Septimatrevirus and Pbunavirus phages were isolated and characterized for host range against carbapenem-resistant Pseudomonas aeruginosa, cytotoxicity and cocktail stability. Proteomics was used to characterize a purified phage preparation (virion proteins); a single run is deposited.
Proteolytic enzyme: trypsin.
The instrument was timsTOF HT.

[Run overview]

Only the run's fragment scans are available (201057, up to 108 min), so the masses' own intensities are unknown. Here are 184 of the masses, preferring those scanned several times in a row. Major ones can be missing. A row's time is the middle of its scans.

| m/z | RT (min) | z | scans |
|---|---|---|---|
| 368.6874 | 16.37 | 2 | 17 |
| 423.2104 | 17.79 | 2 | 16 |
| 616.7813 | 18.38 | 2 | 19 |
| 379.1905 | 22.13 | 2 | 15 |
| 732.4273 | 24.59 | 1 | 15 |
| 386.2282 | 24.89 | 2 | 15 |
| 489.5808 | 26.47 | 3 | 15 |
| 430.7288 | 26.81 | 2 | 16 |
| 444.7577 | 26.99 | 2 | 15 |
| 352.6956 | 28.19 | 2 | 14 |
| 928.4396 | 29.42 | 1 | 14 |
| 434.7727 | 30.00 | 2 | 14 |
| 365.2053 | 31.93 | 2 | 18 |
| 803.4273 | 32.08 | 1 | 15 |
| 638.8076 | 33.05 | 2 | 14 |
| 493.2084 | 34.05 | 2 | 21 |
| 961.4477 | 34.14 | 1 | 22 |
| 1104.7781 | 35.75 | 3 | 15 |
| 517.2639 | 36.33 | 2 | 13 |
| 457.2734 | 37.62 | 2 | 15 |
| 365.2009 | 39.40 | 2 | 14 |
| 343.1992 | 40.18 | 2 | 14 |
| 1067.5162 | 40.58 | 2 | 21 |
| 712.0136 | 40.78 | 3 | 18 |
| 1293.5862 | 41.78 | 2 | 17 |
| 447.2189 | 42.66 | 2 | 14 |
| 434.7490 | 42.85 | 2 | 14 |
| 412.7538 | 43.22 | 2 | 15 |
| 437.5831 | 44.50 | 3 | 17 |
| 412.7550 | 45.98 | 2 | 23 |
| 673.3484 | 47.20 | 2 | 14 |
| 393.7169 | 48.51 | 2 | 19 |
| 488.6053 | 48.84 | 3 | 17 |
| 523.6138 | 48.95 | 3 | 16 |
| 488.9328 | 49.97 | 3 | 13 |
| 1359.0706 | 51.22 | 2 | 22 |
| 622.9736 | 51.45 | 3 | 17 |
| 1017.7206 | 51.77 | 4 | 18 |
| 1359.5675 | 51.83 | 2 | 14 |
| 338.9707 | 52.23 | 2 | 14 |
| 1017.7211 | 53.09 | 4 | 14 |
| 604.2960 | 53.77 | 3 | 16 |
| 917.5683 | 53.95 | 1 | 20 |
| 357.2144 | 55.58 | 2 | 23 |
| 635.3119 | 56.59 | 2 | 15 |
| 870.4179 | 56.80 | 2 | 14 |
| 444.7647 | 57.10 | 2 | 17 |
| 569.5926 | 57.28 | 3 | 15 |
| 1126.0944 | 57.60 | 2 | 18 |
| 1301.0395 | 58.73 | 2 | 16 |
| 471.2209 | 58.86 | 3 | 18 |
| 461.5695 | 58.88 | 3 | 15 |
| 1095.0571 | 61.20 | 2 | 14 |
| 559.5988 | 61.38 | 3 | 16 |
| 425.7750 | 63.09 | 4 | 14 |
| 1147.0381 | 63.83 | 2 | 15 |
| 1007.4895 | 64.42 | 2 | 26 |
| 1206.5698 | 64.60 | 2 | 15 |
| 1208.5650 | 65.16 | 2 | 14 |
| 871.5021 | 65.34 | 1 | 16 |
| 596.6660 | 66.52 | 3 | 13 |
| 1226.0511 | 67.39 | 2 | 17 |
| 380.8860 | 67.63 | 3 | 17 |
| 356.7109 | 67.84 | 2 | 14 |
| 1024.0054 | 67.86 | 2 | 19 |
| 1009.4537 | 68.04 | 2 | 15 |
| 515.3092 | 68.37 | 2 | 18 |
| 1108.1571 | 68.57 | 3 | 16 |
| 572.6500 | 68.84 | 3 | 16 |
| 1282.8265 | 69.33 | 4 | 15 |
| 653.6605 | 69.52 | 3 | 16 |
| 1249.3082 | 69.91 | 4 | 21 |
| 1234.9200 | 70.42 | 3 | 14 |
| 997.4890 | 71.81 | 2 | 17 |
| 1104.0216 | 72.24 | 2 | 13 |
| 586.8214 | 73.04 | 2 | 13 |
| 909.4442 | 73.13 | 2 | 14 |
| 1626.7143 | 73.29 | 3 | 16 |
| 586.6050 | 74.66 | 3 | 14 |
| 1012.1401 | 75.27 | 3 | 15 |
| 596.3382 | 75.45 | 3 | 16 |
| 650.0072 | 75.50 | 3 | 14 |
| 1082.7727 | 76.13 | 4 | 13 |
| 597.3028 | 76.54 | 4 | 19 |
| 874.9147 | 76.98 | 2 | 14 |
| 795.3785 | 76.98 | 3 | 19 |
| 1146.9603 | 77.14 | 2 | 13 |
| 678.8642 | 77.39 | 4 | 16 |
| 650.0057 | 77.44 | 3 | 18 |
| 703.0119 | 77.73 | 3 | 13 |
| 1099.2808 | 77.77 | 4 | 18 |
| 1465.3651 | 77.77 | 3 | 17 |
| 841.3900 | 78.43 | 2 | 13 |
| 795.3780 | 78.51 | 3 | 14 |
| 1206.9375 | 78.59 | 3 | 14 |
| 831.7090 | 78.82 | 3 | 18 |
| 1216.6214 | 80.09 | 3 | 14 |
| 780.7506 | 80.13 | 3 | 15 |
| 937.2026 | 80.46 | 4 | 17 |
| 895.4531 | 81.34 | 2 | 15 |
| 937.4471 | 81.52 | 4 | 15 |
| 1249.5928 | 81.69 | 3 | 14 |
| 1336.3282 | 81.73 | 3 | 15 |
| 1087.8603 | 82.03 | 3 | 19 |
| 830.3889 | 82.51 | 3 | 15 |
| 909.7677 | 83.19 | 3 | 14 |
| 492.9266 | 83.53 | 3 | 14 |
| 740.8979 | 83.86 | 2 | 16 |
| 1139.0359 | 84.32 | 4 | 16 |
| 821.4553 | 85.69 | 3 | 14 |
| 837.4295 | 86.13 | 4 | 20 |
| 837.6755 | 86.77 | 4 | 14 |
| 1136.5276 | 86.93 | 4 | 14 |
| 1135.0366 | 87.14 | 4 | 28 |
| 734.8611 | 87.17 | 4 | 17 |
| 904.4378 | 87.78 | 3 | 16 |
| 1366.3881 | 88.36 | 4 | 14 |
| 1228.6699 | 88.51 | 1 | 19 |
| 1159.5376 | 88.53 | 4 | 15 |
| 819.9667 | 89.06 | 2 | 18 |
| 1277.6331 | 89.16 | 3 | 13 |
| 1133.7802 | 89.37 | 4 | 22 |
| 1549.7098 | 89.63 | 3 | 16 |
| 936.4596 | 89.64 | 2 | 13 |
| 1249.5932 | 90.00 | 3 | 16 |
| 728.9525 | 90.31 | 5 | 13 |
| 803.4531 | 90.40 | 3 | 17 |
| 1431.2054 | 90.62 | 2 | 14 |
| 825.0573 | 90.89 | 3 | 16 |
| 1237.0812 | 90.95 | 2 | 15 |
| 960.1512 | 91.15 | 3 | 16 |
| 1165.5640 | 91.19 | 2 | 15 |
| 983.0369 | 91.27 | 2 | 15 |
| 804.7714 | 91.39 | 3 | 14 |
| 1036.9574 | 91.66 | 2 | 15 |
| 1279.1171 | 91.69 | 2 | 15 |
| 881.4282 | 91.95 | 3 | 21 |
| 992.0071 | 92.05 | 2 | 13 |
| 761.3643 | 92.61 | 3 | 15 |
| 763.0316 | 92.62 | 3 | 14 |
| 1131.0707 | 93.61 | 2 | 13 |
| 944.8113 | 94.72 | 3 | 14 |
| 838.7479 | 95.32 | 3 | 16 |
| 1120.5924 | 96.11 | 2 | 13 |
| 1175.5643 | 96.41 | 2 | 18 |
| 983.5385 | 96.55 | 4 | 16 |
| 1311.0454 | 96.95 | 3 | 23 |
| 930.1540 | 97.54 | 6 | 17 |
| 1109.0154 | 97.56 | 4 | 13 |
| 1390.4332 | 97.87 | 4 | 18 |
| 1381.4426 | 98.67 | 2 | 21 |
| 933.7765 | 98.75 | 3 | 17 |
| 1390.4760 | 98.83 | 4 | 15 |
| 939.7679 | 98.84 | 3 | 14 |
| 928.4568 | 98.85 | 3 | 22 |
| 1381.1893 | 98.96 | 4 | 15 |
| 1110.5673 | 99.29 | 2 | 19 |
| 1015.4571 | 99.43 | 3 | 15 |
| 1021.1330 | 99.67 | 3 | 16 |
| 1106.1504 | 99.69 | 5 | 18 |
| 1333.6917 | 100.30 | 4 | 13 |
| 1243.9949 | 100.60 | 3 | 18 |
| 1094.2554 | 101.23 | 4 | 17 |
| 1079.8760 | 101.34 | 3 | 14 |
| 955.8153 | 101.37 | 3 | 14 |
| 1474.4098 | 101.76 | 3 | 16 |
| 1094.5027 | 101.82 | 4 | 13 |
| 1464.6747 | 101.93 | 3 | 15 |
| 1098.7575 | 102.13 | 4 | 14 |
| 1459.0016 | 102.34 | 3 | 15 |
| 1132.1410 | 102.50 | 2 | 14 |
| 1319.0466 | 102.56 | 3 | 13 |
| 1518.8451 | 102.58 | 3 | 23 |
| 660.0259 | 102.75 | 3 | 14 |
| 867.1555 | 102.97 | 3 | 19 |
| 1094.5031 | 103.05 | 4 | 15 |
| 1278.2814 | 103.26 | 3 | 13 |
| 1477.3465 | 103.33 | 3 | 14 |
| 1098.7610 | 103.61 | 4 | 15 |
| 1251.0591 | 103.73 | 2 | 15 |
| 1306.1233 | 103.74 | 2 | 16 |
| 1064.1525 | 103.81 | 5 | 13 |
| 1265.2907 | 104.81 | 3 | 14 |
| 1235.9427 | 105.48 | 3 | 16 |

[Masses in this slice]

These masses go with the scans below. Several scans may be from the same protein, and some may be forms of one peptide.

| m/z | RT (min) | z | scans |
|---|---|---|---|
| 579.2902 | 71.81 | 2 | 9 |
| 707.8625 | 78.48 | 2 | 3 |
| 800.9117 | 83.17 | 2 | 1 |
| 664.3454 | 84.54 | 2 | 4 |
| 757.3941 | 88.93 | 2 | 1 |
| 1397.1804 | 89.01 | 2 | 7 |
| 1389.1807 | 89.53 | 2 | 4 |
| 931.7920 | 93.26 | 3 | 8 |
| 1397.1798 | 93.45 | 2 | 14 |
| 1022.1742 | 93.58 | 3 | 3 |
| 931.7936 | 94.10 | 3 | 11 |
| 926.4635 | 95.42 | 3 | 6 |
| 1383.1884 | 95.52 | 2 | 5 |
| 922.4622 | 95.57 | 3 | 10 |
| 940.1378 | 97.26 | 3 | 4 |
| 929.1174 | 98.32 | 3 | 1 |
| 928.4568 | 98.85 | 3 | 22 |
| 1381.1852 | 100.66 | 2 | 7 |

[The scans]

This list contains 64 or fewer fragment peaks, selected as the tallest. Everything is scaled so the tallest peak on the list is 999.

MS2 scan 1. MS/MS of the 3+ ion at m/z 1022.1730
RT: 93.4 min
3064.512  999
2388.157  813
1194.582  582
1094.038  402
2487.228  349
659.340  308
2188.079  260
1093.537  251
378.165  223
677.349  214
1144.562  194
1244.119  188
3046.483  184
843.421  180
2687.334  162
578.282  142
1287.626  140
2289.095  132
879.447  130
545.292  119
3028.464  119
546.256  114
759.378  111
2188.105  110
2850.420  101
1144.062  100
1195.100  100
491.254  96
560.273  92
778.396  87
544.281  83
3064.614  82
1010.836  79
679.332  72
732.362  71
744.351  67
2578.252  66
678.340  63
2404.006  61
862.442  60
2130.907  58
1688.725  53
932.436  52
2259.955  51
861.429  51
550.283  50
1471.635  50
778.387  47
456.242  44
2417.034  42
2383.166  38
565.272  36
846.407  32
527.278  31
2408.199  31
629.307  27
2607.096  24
Annotated peaks: {"b3": 378.165, "b4": 491.254, "b5-H2O": 560.273, "b5": 578.282, "b6-H2O": 659.340, "b6": 677.349, "b7": 778.396, "b8-H2O": 861.429, "b8": 879.447, "y18^2+": 1093.537, "y18^2+ isotope": 1094.038, "y19^2+": 1144.062, "y19^2+ isotope": 1144.562, "y20^2+": 1194.582, "y21^2+": 1244.119, "y22^2+": 1287.626, "y20": 2388.157, "y21": 2487.228, "y23": 2687.334, "y24": 2850.420, "precursor": 3064.512}
Peptide matches: {"VDYLSVTTPYGISVSDWIEQTYPKM(ox)R": "90%"}
Source protein: Capsid and scaffold protein (A0A6M4B771, Pseudomonas phage Epa15)

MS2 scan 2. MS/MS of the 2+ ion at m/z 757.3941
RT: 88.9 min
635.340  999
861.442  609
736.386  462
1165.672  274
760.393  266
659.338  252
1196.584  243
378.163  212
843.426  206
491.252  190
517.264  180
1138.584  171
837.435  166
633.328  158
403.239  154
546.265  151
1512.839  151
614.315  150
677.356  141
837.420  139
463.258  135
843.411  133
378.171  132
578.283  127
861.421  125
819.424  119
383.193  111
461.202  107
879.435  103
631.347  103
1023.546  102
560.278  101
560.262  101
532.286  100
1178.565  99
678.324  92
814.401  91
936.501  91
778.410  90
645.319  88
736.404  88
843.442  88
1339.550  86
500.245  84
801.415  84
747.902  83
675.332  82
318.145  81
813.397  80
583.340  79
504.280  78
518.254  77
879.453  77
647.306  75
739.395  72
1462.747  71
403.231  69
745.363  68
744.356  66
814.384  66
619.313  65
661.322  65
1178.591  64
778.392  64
Relative to scan 1, the neutral mass is about 1550.72 Da lighter. Recurring here: scan 1's b3, b4, b5, b6, b7 and b8. Shifted by that mass: that scan's y20 to 837.435 (y8 here), y21 to 936.501 (y9 here).
Annotated peaks: {"int PYG": 318.145, "b3": 378.163, "a4": 463.258, "b4": 491.252, "b5-H2O": 560.278, "b5": 578.283, "y6": 635.340, "b6-H2O": 659.338, "b6": 677.356, "y7": 736.386, "b7-H2O": 760.393, "b7": 778.392, "y8-H2O": 819.424, "y8": 837.435, "b8-H2O": 861.442, "b8": 879.453, "y9": 936.501, "y10": 1023.546, "b11-H2O": 1178.565, "b11": 1196.584}
Peptide matches: {"VDYLSVTTPYGISV": "99%"}
Source protein: Capsid and scaffold protein (A0A6M4B771, Pseudomonas phage Epa15)

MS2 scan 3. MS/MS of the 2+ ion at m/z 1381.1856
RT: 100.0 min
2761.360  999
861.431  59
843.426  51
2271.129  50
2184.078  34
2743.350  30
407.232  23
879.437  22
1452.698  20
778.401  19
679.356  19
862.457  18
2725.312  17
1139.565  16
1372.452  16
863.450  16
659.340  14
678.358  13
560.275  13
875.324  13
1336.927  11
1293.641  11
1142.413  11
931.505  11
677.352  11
Relative to scan 2, the neutral mass is about 1247.58 Da heavier. Shared peaks include that scan's b6, b7 and b8. Moved by the same mass: scan 2's y9 to 2184.078 (y19 here), y10 to 2271.129 (y20 here).
Annotated peaks: {"y3": 407.232, "b5-H2O": 560.275, "b6-H2O": 659.340, "b6": 677.352, "b7": 778.401, "b8-H2O": 861.431, "b8": 879.437, "b10": 1139.565, "y12": 1452.698, "y19": 2184.078, "y20": 2271.129, "precursor": 2761.360}
Peptide matches: {"VDYLSVTTPYGISVSDWIEQTYPK": "90%"}
Source protein: Capsid and scaffold protein (A0A6M4B771, Pseudomonas phage Epa15)

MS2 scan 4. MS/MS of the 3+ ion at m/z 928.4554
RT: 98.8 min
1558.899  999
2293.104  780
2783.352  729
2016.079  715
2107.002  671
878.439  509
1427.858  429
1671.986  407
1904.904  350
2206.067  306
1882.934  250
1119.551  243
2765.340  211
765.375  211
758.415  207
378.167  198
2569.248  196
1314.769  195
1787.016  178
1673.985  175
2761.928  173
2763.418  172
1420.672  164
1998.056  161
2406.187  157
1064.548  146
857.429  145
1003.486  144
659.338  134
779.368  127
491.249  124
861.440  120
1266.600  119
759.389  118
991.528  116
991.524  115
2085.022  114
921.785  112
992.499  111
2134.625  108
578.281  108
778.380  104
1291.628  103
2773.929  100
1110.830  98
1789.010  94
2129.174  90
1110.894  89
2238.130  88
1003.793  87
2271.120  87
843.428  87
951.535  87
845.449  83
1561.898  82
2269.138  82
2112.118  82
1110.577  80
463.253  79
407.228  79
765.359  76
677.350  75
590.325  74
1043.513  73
Annotated peaks: {"b3": 378.167, "y3": 407.228, "a4": 463.253, "b4": 491.249, "b5": 578.281, "b6-H2O": 659.338, "b6": 677.350, "y6": 765.375, "b8-H2O": 861.440, "y17^2+": 1003.486, "y8": 1064.548, "y16": 1904.904, "y18": 2107.002, "y19": 2206.067, "y20": 2293.104, "y21": 2406.187, "y22": 2569.248, "precursor": 2783.352}
Peptide matches: {"VDYLSVTTPYGISVSDWIEQTYPK with a sodium ion in place of a proton (+21.982 Da) (unlocalised)": "40%"}
Source protein: Capsid and scaffold protein (A0A6M4B771, Pseudomonas phage Epa15), if the peptide is right

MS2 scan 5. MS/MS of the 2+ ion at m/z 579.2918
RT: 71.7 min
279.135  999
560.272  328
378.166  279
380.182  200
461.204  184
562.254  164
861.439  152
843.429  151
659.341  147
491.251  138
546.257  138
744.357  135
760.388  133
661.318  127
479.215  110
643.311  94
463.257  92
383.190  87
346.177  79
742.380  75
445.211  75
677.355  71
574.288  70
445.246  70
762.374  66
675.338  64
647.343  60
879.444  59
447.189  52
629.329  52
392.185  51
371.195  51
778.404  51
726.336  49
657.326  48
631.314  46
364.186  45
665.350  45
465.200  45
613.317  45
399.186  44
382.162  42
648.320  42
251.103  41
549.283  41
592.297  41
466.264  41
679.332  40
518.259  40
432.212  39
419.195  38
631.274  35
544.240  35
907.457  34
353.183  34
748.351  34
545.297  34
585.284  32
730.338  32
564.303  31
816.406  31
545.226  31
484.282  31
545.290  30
Relative to scan 2, the neutral mass is about 356.20 Da lighter. Recurring here: scan 2's b3, b4, b6, b7 and b8. Shifted by that mass: scan 2's y6 to 279.135 (y2 here), y7 to 380.182 (y3 here).
Annotated peaks: {"y2": 279.135, "int YLS-H2O": 346.177, "int YLS": 364.186, "b3": 378.166, "y3": 380.182, "int DYL": 392.185, "a4": 463.257, "int DYLS": 479.215, "b4": 491.251, "b5-H2O": 560.272, "b6-H2O": 659.341, "b6": 677.355, "b7-H2O": 760.388, "b7": 778.404, "b8-H2O": 861.439, "b8": 879.444}
Peptide matches: {"VDYLSVTTPY": "99%"}
Source protein: Capsid and scaffold protein (A0A6M4B771, Pseudomonas phage Epa15)

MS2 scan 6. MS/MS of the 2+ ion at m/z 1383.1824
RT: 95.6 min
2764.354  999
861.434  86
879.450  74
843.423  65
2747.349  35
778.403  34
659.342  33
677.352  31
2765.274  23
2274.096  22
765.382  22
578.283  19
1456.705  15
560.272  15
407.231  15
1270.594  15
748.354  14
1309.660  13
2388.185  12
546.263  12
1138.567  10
Annotated peaks: {"y3": 407.231, "b5-H2O": 560.272, "b5": 578.283, "b6-H2O": 659.342, "b6": 677.352, "y6-NH3": 748.354, "y6": 765.382, "b7": 778.403, "b8-H2O": 861.434, "b8": 879.450, "y10": 1270.594, "b12": 1309.660, "y12": 1456.705, "y21": 2388.185}
Peptide matches: {"VDYLSVTTPYGISVSDW(kyn)IEQTYPK": "35%"}
Source protein: Capsid and scaffold protein (A0A6M4B771, Pseudomonas phage Epa15), if the peptide is right

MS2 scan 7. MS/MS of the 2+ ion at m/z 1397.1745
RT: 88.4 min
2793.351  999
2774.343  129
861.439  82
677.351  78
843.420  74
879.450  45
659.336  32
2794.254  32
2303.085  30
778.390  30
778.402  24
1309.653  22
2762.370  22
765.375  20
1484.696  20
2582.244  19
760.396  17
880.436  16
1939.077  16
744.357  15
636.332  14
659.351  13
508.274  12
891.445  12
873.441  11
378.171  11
Annotated peaks: {"b3": 378.171, "y4": 508.274, "y5": 636.332, "b6-H2O": 659.336, "b6": 677.351, "b7-H2O": 760.396, "y6": 765.375, "b7": 778.402, "b8-H2O": 861.439, "b8": 879.450, "b12": 1309.653, "y12": 1484.696, "y20": 2303.085, "precursor": 2793.351}
Peptide matches: {"VDYLSVTTPYGISVSDW(diox)IEQTYPK": "35%"}
Source protein: Capsid and scaffold protein (A0A6M4B771, Pseudomonas phage Epa15), if the peptide is right

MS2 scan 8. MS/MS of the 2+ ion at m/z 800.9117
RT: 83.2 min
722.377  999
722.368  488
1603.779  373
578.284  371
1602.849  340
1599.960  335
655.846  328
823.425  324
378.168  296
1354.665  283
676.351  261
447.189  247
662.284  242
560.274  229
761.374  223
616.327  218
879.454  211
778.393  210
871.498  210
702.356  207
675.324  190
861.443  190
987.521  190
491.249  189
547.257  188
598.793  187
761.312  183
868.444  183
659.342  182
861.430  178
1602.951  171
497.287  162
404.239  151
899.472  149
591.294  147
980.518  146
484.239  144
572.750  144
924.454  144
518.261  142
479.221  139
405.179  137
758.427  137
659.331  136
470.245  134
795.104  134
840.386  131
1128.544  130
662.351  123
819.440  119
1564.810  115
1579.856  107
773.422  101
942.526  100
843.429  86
Against scan 2, the neutral mass is about 87.04 Da heavier. The peaks in common include scan 2's b3, b4, b5, b7 and b8. Shifted by that mass: scan 2's y6 to 722.368 (y7 here), y7 to 823.425 (y8 here), y8 to 924.454 (y9 here).
Annotated peaks: {"b3": 378.168, "b4": 491.249, "int PYGIS": 518.261, "b5-H2O": 560.274, "b5": 578.284, "b6-H2O": 659.342, "y7": 722.368, "b7": 778.393, "y8": 823.425, "b8-H2O": 861.430, "b8": 879.454, "y9": 924.454}
Peptide matches: {"VDYLSVTTPYGISVS": "90%"}
Source protein: Capsid and scaffold protein (A0A6M4B771, Pseudomonas phage Epa15)

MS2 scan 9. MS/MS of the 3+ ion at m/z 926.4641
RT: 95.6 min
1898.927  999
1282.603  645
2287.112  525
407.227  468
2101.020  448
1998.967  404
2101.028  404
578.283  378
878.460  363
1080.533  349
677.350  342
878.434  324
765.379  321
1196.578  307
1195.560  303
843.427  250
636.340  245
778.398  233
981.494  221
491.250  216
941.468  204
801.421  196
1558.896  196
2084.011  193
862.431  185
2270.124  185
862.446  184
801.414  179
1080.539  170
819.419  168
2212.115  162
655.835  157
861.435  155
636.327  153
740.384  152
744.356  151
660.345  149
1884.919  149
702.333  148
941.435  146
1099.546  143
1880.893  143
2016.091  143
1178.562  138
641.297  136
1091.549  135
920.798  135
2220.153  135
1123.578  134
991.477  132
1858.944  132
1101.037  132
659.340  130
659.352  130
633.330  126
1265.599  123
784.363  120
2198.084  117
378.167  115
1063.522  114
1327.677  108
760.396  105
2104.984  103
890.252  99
Compared with scan 3, the neutral mass is about 16.01 Da heavier. Recurring here: scan 3's b6, b7 and y3. Moved by the same mass: scan 3's y20 to 2287.112.
Annotated peaks: {"b3": 378.167, "y3": 407.227, "b4": 491.250, "b5": 578.283, "y5": 636.340, "b6-H2O": 659.340, "b6": 677.350, "b7-H2O": 760.396, "y6": 765.379, "b7": 778.398, "b8-H2O": 861.435, "y7": 878.460, "y16-NH3^2+": 941.435, "y17-H2O^2+": 991.477, "y8-NH3": 1063.522, "y8": 1080.539, "y19-H2O^2+": 1091.549, "b11-H2O": 1178.562, "y9": 1195.560, "b11": 1196.578, "y10": 1282.603, "y16-H2O": 1880.893, "y16": 1898.927, "y18-NH3": 2084.011, "y18": 2101.020, "b20": 2270.124, "y20": 2287.112}
Peptide matches: {"VDYLSVTTPYGISVSDW(ox)IEQTYPK": "90%"}
Source protein: Capsid and scaffold protein (A0A6M4B771, Pseudomonas phage Epa15)

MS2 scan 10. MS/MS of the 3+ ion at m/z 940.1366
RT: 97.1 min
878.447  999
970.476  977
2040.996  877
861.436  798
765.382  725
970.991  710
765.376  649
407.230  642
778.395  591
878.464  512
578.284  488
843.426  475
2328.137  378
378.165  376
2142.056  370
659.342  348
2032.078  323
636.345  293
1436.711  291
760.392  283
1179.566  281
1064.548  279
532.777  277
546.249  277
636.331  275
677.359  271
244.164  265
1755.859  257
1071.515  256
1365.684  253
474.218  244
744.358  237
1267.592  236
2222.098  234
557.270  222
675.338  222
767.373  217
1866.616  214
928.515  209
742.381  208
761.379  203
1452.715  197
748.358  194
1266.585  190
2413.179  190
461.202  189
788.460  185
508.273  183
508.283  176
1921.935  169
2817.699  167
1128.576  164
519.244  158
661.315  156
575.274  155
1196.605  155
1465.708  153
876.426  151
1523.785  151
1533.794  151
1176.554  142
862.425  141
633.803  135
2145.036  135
Annotated peaks: none made
Peptide matches: not identified

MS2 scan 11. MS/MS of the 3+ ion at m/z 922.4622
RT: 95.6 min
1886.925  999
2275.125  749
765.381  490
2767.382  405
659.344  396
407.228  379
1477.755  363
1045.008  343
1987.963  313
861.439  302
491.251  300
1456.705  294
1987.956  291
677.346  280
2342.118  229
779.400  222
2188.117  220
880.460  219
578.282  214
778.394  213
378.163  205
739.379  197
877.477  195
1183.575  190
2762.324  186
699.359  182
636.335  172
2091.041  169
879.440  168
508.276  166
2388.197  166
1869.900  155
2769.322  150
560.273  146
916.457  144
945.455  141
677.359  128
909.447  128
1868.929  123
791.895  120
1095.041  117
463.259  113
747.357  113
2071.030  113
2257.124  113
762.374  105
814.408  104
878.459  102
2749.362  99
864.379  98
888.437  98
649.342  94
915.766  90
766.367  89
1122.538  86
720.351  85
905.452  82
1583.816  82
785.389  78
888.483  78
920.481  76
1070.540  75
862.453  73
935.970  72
Relative to scan 3, the neutral mass is about 4.01 Da heavier. Shared peaks include scan 3's b6, b7, b8 and y3. Moved by the same mass: scan 3's y12 to 1456.705, y19 to 2188.117, y20 to 2275.125.
Annotated peaks: {"b3": 378.163, "y3": 407.228, "b4": 491.251, "y4": 508.276, "b5-H2O": 560.273, "b5": 578.282, "y5": 636.335, "b6-H2O": 659.344, "b6": 677.346, "y12-NH3^2+": 720.351, "y6-H2O": 747.357, "y6": 765.381, "b7": 778.394, "y13^2+": 785.389, "b8-H2O": 861.439, "y7": 878.459, "b8": 879.440, "precursor-H2O^3+": 916.457, "y18^2+": 1045.008, "y9": 1183.575, "y12": 1456.705, "b14-H2O": 1477.755, "y16-H2O": 1868.929, "b17-H2O": 1869.900, "y16": 1886.925, "y17": 1987.963, "y18-H2O": 2071.030, "y19": 2188.117, "y20-H2O": 2257.124, "y20": 2275.125, "b21-NH3": 2342.118, "y21": 2388.197}
Peptide matches: {"VDYLSVTTPYGISVSDW(kyn)IEQTYPK": "85%"}
Source protein: Capsid and scaffold protein (A0A6M4B771, Pseudomonas phage Epa15)

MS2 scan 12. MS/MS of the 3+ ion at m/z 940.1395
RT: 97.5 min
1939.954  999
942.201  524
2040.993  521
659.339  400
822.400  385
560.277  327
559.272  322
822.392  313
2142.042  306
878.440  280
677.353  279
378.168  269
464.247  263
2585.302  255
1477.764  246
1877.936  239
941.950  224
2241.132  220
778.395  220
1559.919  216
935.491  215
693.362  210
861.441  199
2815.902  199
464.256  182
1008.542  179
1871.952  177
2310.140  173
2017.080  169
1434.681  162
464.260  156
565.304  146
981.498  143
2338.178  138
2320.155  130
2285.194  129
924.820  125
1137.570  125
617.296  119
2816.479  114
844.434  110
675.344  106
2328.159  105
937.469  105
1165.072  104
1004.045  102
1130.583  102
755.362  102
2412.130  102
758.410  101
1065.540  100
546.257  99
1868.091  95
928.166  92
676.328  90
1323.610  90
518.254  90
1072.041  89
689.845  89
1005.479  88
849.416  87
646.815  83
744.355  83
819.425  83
Annotated peaks: none made
Peptide matches: no confident match

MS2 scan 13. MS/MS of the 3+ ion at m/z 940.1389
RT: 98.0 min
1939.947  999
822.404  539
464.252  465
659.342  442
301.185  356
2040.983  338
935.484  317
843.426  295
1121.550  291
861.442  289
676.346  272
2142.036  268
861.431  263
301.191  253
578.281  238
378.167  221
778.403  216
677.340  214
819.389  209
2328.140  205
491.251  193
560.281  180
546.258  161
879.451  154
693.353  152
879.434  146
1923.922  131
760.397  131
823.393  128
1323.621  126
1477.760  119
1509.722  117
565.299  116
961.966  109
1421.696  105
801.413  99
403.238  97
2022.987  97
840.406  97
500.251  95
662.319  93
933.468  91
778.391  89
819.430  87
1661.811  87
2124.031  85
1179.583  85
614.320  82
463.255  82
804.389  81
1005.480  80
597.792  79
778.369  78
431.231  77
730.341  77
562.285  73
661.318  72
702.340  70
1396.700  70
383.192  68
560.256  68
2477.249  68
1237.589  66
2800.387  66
Annotated peaks: none made
Peptide matches: no reliable match

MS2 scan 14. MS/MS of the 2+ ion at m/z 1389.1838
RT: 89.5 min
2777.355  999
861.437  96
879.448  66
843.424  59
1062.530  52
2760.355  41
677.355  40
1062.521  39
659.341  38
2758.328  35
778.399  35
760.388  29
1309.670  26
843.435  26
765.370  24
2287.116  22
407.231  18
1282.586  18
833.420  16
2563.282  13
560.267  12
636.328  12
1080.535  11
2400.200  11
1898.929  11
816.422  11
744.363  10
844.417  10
The same neutral mass as scan 9, in a different charge state, but 6 min earlier. The peaks in common include scan 9's b7, y3, y5, y6, y8, y10, y16 and y20.
Annotated peaks: {"y3": 407.231, "b5-H2O": 560.267, "y5": 636.328, "b6-H2O": 659.341, "b6": 677.355, "b7-H2O": 760.388, "y6": 765.370, "b7": 778.399, "b8-H2O": 861.437, "b8": 879.448, "y8-H2O": 1062.521, "y8": 1080.535, "y10": 1282.586, "b12": 1309.670, "y16": 1898.929, "y20": 2287.116, "y21": 2400.200, "y22": 2563.282, "precursor": 2777.355}
Peptide matches: {"VDYLSVTTPYGISVSDW(ox)IEQTYPK": "75%"}
Source protein: Capsid and scaffold protein (A0A6M4B771, Pseudomonas phage Epa15), if the peptide is right

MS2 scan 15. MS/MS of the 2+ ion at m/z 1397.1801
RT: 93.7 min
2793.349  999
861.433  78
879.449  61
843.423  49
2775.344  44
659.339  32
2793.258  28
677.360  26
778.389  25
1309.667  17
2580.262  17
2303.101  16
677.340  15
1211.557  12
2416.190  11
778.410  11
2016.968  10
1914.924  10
Annotated peaks: {"b6-H2O": 659.339, "b6": 677.360, "b7": 778.389, "b8-H2O": 861.433, "b8": 879.449, "y9": 1211.557, "b12": 1309.667, "y16": 1914.924, "y20": 2303.101, "y21": 2416.190, "precursor": 2793.349}
Peptide matches: {"VDYLSVTTPYGISVSDW(diox)IEQTYPK": "35%"}
Source protein: Capsid and scaffold protein (A0A6M4B771, Pseudomonas phage Epa15), if the peptide is right

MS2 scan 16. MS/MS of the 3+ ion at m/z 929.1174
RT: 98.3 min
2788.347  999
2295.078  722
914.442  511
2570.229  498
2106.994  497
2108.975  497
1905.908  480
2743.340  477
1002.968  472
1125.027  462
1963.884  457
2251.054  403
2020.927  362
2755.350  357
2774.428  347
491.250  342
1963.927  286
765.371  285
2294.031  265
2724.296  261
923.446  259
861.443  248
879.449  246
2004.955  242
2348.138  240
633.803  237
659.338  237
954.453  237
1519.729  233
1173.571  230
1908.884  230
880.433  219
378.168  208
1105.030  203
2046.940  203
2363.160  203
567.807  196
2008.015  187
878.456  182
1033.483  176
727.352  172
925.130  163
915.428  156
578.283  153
Annotated peaks: none made
Peptide matches: unassigned

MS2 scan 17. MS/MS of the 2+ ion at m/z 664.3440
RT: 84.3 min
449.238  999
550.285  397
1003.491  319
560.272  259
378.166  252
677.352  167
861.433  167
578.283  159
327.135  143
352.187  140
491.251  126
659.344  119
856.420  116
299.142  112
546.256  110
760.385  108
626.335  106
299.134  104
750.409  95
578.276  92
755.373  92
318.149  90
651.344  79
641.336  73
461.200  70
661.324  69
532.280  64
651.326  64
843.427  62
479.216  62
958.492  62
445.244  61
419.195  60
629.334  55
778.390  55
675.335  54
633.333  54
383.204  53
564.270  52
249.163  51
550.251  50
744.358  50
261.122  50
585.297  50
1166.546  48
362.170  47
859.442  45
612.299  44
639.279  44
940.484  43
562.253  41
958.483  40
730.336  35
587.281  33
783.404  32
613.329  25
Relative to scan 5, this peptide measures about 170.10 Da heavier. Shared peaks include that scan's b3, b4, b6 and b7. Shifted by that mass: that scan's y2 to 449.238 (y4 here), y3 to 550.285 (y5 here).
Annotated peaks: {"int PY": 261.122, "y3": 352.187, "int TPY": 362.170, "b3": 378.166, "int TPYG": 419.195, "y4": 449.238, "int DYLS": 479.216, "b4": 491.251, "y5-H2O": 532.280, "y5": 550.285, "b5-H2O": 560.272, "b5": 578.283, "y6-H2O": 633.333, "y6": 651.344, "b6-H2O": 659.344, "b6": 677.352, "y7": 750.409, "b7-H2O": 760.385, "b7": 778.390, "b8-H2O": 861.433, "b9-H2O": 958.492}
Peptide matches: {"VDYLSVTTPYGI": "99%"}
Source protein: Capsid and scaffold protein (A0A6M4B771, Pseudomonas phage Epa15)

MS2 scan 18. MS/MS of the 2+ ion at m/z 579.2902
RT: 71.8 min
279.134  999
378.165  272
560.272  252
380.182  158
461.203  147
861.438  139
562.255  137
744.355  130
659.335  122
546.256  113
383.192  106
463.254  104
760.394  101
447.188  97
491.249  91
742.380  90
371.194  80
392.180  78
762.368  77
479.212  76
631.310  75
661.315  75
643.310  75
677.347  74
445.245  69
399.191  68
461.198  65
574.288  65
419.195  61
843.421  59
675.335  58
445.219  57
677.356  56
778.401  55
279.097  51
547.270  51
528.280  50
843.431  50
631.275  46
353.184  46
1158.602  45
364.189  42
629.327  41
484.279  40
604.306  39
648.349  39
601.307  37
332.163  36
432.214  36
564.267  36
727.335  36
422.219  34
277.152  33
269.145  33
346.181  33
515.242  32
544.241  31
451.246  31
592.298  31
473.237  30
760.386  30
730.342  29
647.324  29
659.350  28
The same precursor as scan 5 and at about the same time. Shared peaks include scan 5's b3, b4, b6, b7, y2 and y3.
Annotated peaks: {"int YL": 277.152, "int DY": 279.097, "y2": 279.134, "int YLS": 364.189, "b3": 378.165, "y3": 380.182, "int DYL": 392.180, "a4": 463.254, "b4-H2O": 473.237, "int DYLS": 479.212, "b4": 491.249, "b5-H2O": 560.272, "b6-H2O": 659.335, "b6": 677.347, "b7-H2O": 760.386, "b7": 778.401, "b8-H2O": 861.438}
Peptide matches: {"VDYLSVTTPY": "99%"}
Source protein: Capsid and scaffold protein (A0A6M4B771, Pseudomonas phage Epa15)

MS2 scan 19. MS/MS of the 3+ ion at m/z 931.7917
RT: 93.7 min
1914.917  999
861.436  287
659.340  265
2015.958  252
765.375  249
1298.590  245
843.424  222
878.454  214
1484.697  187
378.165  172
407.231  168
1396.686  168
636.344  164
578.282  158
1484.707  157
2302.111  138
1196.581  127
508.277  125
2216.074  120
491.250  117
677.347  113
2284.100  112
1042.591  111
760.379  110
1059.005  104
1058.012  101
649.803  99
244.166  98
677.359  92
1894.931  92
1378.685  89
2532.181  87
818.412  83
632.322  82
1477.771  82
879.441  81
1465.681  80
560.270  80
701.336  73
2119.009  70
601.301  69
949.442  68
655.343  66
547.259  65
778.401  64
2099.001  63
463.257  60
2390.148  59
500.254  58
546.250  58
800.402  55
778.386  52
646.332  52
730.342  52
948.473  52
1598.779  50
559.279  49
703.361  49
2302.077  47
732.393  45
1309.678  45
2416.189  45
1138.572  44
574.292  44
Compared with scan 3, this peptide measures about 32.00 Da heavier. The peaks in common include that scan's b6, b7, b8 and y3. Shifted by that mass: scan 3's y12 to 1484.697, y19 to 2216.074.
Annotated peaks: {"y2": 244.166, "b3": 378.165, "y3": 407.231, "a4": 463.257, "b4": 491.250, "y4": 508.277, "b5-H2O": 560.270, "b5": 578.282, "y5": 636.344, "y10^2+": 649.803, "b6-H2O": 659.340, "b6": 677.347, "b7-H2O": 760.379, "y6": 765.375, "b7": 778.401, "b8-H2O": 861.436, "y7": 878.454, "b8": 879.441, "y16-NH3^2+": 949.442, "y18^2+": 1059.005, "b11": 1196.581, "y10": 1298.590, "b12": 1309.678, "b13-H2O": 1378.685, "b13": 1396.686, "b14-H2O": 1477.771, "y12": 1484.697, "y16": 1914.917, "y17": 2015.958, "y18-H2O": 2099.001, "y19": 2216.074, "y21": 2416.189, "b22-H2O": 2532.181}
Peptide matches: {"VDYLSVTTPYGISVSDW(diox)IEQTYPK": "85%"}
Source protein: Capsid and scaffold protein (A0A6M4B771, Pseudomonas phage Epa15)

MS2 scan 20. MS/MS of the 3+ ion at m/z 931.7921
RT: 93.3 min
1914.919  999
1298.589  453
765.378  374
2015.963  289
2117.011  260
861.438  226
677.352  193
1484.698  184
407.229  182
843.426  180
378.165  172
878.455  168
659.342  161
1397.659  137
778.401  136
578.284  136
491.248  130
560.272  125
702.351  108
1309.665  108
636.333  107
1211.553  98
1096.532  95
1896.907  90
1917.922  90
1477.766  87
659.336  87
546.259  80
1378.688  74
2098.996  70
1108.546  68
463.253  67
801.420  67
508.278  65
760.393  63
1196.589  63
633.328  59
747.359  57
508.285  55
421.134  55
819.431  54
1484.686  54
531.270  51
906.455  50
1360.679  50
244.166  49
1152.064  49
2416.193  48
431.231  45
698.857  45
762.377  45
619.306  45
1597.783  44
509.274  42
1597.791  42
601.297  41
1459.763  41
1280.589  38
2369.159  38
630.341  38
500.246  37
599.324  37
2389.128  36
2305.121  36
The same precursor as scan 19 and at about the same time. Recurring here: scan 19's y5, y6, y7, y10, y12, y16, y17 and y21.
Annotated peaks: {"y2": 244.166, "b3": 378.165, "y3": 407.229, "int SDW(diox)": 421.134, "int PYGI": 431.231, "a4": 463.253, "b4": 491.248, "y4": 508.278, "b5-H2O": 560.272, "b5": 578.284, "y5-NH3": 619.306, "y5": 636.333, "b6-H2O": 659.342, "b6": 677.352, "y6-H2O": 747.359, "b7-H2O": 760.393, "y6": 765.378, "b7": 778.401, "b8-H2O": 861.438, "y7": 878.455, "y8": 1096.532, "y19^2+": 1108.546, "y20^2+": 1152.064, "b11": 1196.589, "y9": 1211.553, "y10-H2O": 1280.589, "y10": 1298.589, "b12": 1309.665, "b13-H2O": 1378.688, "y11": 1397.659, "b14-H2O": 1477.766, "y12": 1484.686, "y13": 1597.783, "y16-H2O": 1896.907, "y16": 1914.919, "y17": 2015.963, "y18-H2O": 2098.996, "y18": 2117.011, "y21": 2416.193}
Peptide matches: {"VDYLSVTTPYGISVSDW(diox)IEQTYPK": "90%"}
Source protein: Capsid and scaffold protein (A0A6M4B771, Pseudomonas phage Epa15)

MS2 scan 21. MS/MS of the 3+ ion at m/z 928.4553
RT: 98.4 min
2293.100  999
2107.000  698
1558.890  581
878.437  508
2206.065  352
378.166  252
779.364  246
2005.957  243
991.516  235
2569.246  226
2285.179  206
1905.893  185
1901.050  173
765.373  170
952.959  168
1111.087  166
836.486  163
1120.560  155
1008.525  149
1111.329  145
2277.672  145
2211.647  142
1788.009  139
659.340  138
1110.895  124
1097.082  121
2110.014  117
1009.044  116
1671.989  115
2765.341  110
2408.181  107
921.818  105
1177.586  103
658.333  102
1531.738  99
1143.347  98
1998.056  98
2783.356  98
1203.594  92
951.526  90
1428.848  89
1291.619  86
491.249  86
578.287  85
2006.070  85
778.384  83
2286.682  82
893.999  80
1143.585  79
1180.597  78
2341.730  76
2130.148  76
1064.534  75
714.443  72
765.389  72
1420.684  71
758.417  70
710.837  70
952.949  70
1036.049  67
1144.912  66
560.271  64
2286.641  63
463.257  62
Annotated peaks: {"b3": 378.166, "a4": 463.257, "b4": 491.249, "b5-H2O": 560.271, "b5": 578.287, "b6-H2O": 659.340, "y6": 765.373, "y16^2+": 952.959, "y8": 1064.534, "y21^2+": 1203.594, "b17": 1905.893, "y17": 2005.957, "y18": 2107.000, "y19": 2206.065, "y20": 2293.100, "y22": 2569.246, "precursor": 2783.356}
Peptide matches: {"VDYLSVTTPYGISVSDWIEQTYPK and a sodium ion in place of a proton (+21.982 Da), position not fixed by the fragments": "40%"}
Source protein: Capsid and scaffold protein (A0A6M4B771, Pseudomonas phage Epa15), if the peptide is right

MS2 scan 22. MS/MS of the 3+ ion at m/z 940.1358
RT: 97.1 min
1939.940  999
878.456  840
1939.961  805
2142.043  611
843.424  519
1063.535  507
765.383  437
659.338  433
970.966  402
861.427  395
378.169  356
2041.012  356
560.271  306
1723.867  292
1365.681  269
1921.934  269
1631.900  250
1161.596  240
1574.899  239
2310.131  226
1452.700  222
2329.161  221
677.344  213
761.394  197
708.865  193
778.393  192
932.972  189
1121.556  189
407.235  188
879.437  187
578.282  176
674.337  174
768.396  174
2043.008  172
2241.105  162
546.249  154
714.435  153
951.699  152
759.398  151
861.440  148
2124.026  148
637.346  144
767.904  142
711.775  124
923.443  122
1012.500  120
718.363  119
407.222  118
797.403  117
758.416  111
Annotated peaks: none made
Peptide matches: no reliable match

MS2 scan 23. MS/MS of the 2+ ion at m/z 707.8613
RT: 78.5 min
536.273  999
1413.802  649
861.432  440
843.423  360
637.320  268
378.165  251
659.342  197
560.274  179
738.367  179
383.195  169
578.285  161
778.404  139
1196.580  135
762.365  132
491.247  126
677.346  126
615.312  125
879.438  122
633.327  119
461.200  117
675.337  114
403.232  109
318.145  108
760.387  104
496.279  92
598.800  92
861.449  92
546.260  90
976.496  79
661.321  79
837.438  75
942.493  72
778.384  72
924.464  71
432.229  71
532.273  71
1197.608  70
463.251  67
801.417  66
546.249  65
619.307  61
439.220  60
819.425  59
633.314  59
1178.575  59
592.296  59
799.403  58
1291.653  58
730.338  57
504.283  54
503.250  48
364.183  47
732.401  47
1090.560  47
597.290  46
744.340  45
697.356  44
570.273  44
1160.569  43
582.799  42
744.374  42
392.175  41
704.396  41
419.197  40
Relative to scan 17, this peptide measures about 87.03 Da heavier. The peaks in common include scan 17's b3, b4, b5, b6 and b7. Shifted by that mass: that scan's y3 to 439.220 (y4 here), y4 to 536.273 (y5 here), y5 to 637.320 (y6 here), y6 to 738.367 (y7 here), y7 to 837.438 (y8 here).
Annotated peaks: {"int PYG": 318.145, "b3": 378.165, "y4": 439.220, "a4": 463.251, "b4": 491.247, "y5": 536.273, "b5-H2O": 560.274, "b5": 578.285, "y6-H2O": 619.307, "y6": 637.320, "b6-H2O": 659.342, "b6": 677.346, "y7": 738.367, "b7-H2O": 760.387, "b7": 778.404, "y8-H2O": 819.425, "y8": 837.438, "b8-H2O": 861.432, "b8": 879.438, "y9": 924.464, "b9": 976.496, "b11-H2O": 1178.575, "b11": 1196.580, "b12-H2O": 1291.653}
Peptide matches: {"VDYLSVTTPYGIS": "99%"}
Source protein: Capsid and scaffold protein (A0A6M4B771, Pseudomonas phage Epa15)

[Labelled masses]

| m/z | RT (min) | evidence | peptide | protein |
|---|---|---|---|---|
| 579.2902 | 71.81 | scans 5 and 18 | VDYLSVTTPY | Capsid and scaffold protein (A0A6M4B771) |
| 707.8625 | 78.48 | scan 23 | VDYLSVTTPYGIS | Capsid and scaffold protein (A0A6M4B771) |
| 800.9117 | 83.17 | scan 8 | VDYLSVTTPYGISVS | Capsid and scaffold protein (A0A6M4B771) |
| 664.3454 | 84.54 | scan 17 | VDYLSVTTPYGI | Capsid and scaffold protein (A0A6M4B771) |
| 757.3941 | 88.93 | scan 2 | VDYLSVTTPYGISV | Capsid and scaffold protein (A0A6M4B771) |
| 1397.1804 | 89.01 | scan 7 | VDYLSVTTPYGISVSDW(diox)IEQTYPK (only a guess) | Capsid and scaffold protein (A0A6M4B771), if the peptide is right |
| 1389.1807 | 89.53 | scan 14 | VDYLSVTTPYGISVSDW(ox)IEQTYPK (uncertain) | Capsid and scaffold protein (A0A6M4B771), if the peptide is right |
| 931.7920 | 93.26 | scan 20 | VDYLSVTTPYGISVSDW(diox)IEQTYPK | Capsid and scaffold protein (A0A6M4B771) |
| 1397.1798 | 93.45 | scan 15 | VDYLSVTTPYGISVSDW(diox)IEQTYPK (only a guess) | Capsid and scaffold protein (A0A6M4B771), if the peptide is right |
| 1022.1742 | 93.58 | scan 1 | VDYLSVTTPYGISVSDWIEQTYPKM(ox)R | Capsid and scaffold protein (A0A6M4B771) |
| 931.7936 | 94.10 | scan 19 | VDYLSVTTPYGISVSDW(diox)IEQTYPK | Capsid and scaffold protein (A0A6M4B771) |
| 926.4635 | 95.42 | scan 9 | VDYLSVTTPYGISVSDW(ox)IEQTYPK | Capsid and scaffold protein (A0A6M4B771) |
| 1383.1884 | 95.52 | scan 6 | VDYLSVTTPYGISVSDW(kyn)IEQTYPK (only a guess) | Capsid and scaffold protein (A0A6M4B771), if the peptide is right |
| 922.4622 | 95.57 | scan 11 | VDYLSVTTPYGISVSDW(kyn)IEQTYPK | Capsid and scaffold protein (A0A6M4B771) |
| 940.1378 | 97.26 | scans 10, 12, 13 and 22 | unlabelled | - |
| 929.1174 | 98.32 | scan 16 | unlabelled | - |
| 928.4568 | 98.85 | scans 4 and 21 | VDYLSVTTPYGISVSDWIEQTYPK + a sodium ion in place of a proton (+21.982 Da) (site open) (only a guess) | Capsid and scaffold protein (A0A6M4B771), if the peptide is right |
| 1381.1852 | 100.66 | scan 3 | VDYLSVTTPYGISVSDWIEQTYPK | Capsid and scaffold protein (A0A6M4B771) |

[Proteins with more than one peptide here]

- Scans 1, 2, 3, 5, 8, 9, 11, 17, 18, 19, 20 and 23: 7 peptides of Capsid and scaffold protein (A0A6M4B771, Pseudomonas phage Epa15). These scans cover residues 270-295 of its 382 residues. Scans 4, 6, 7, 14, 15 and 21 may belong here too.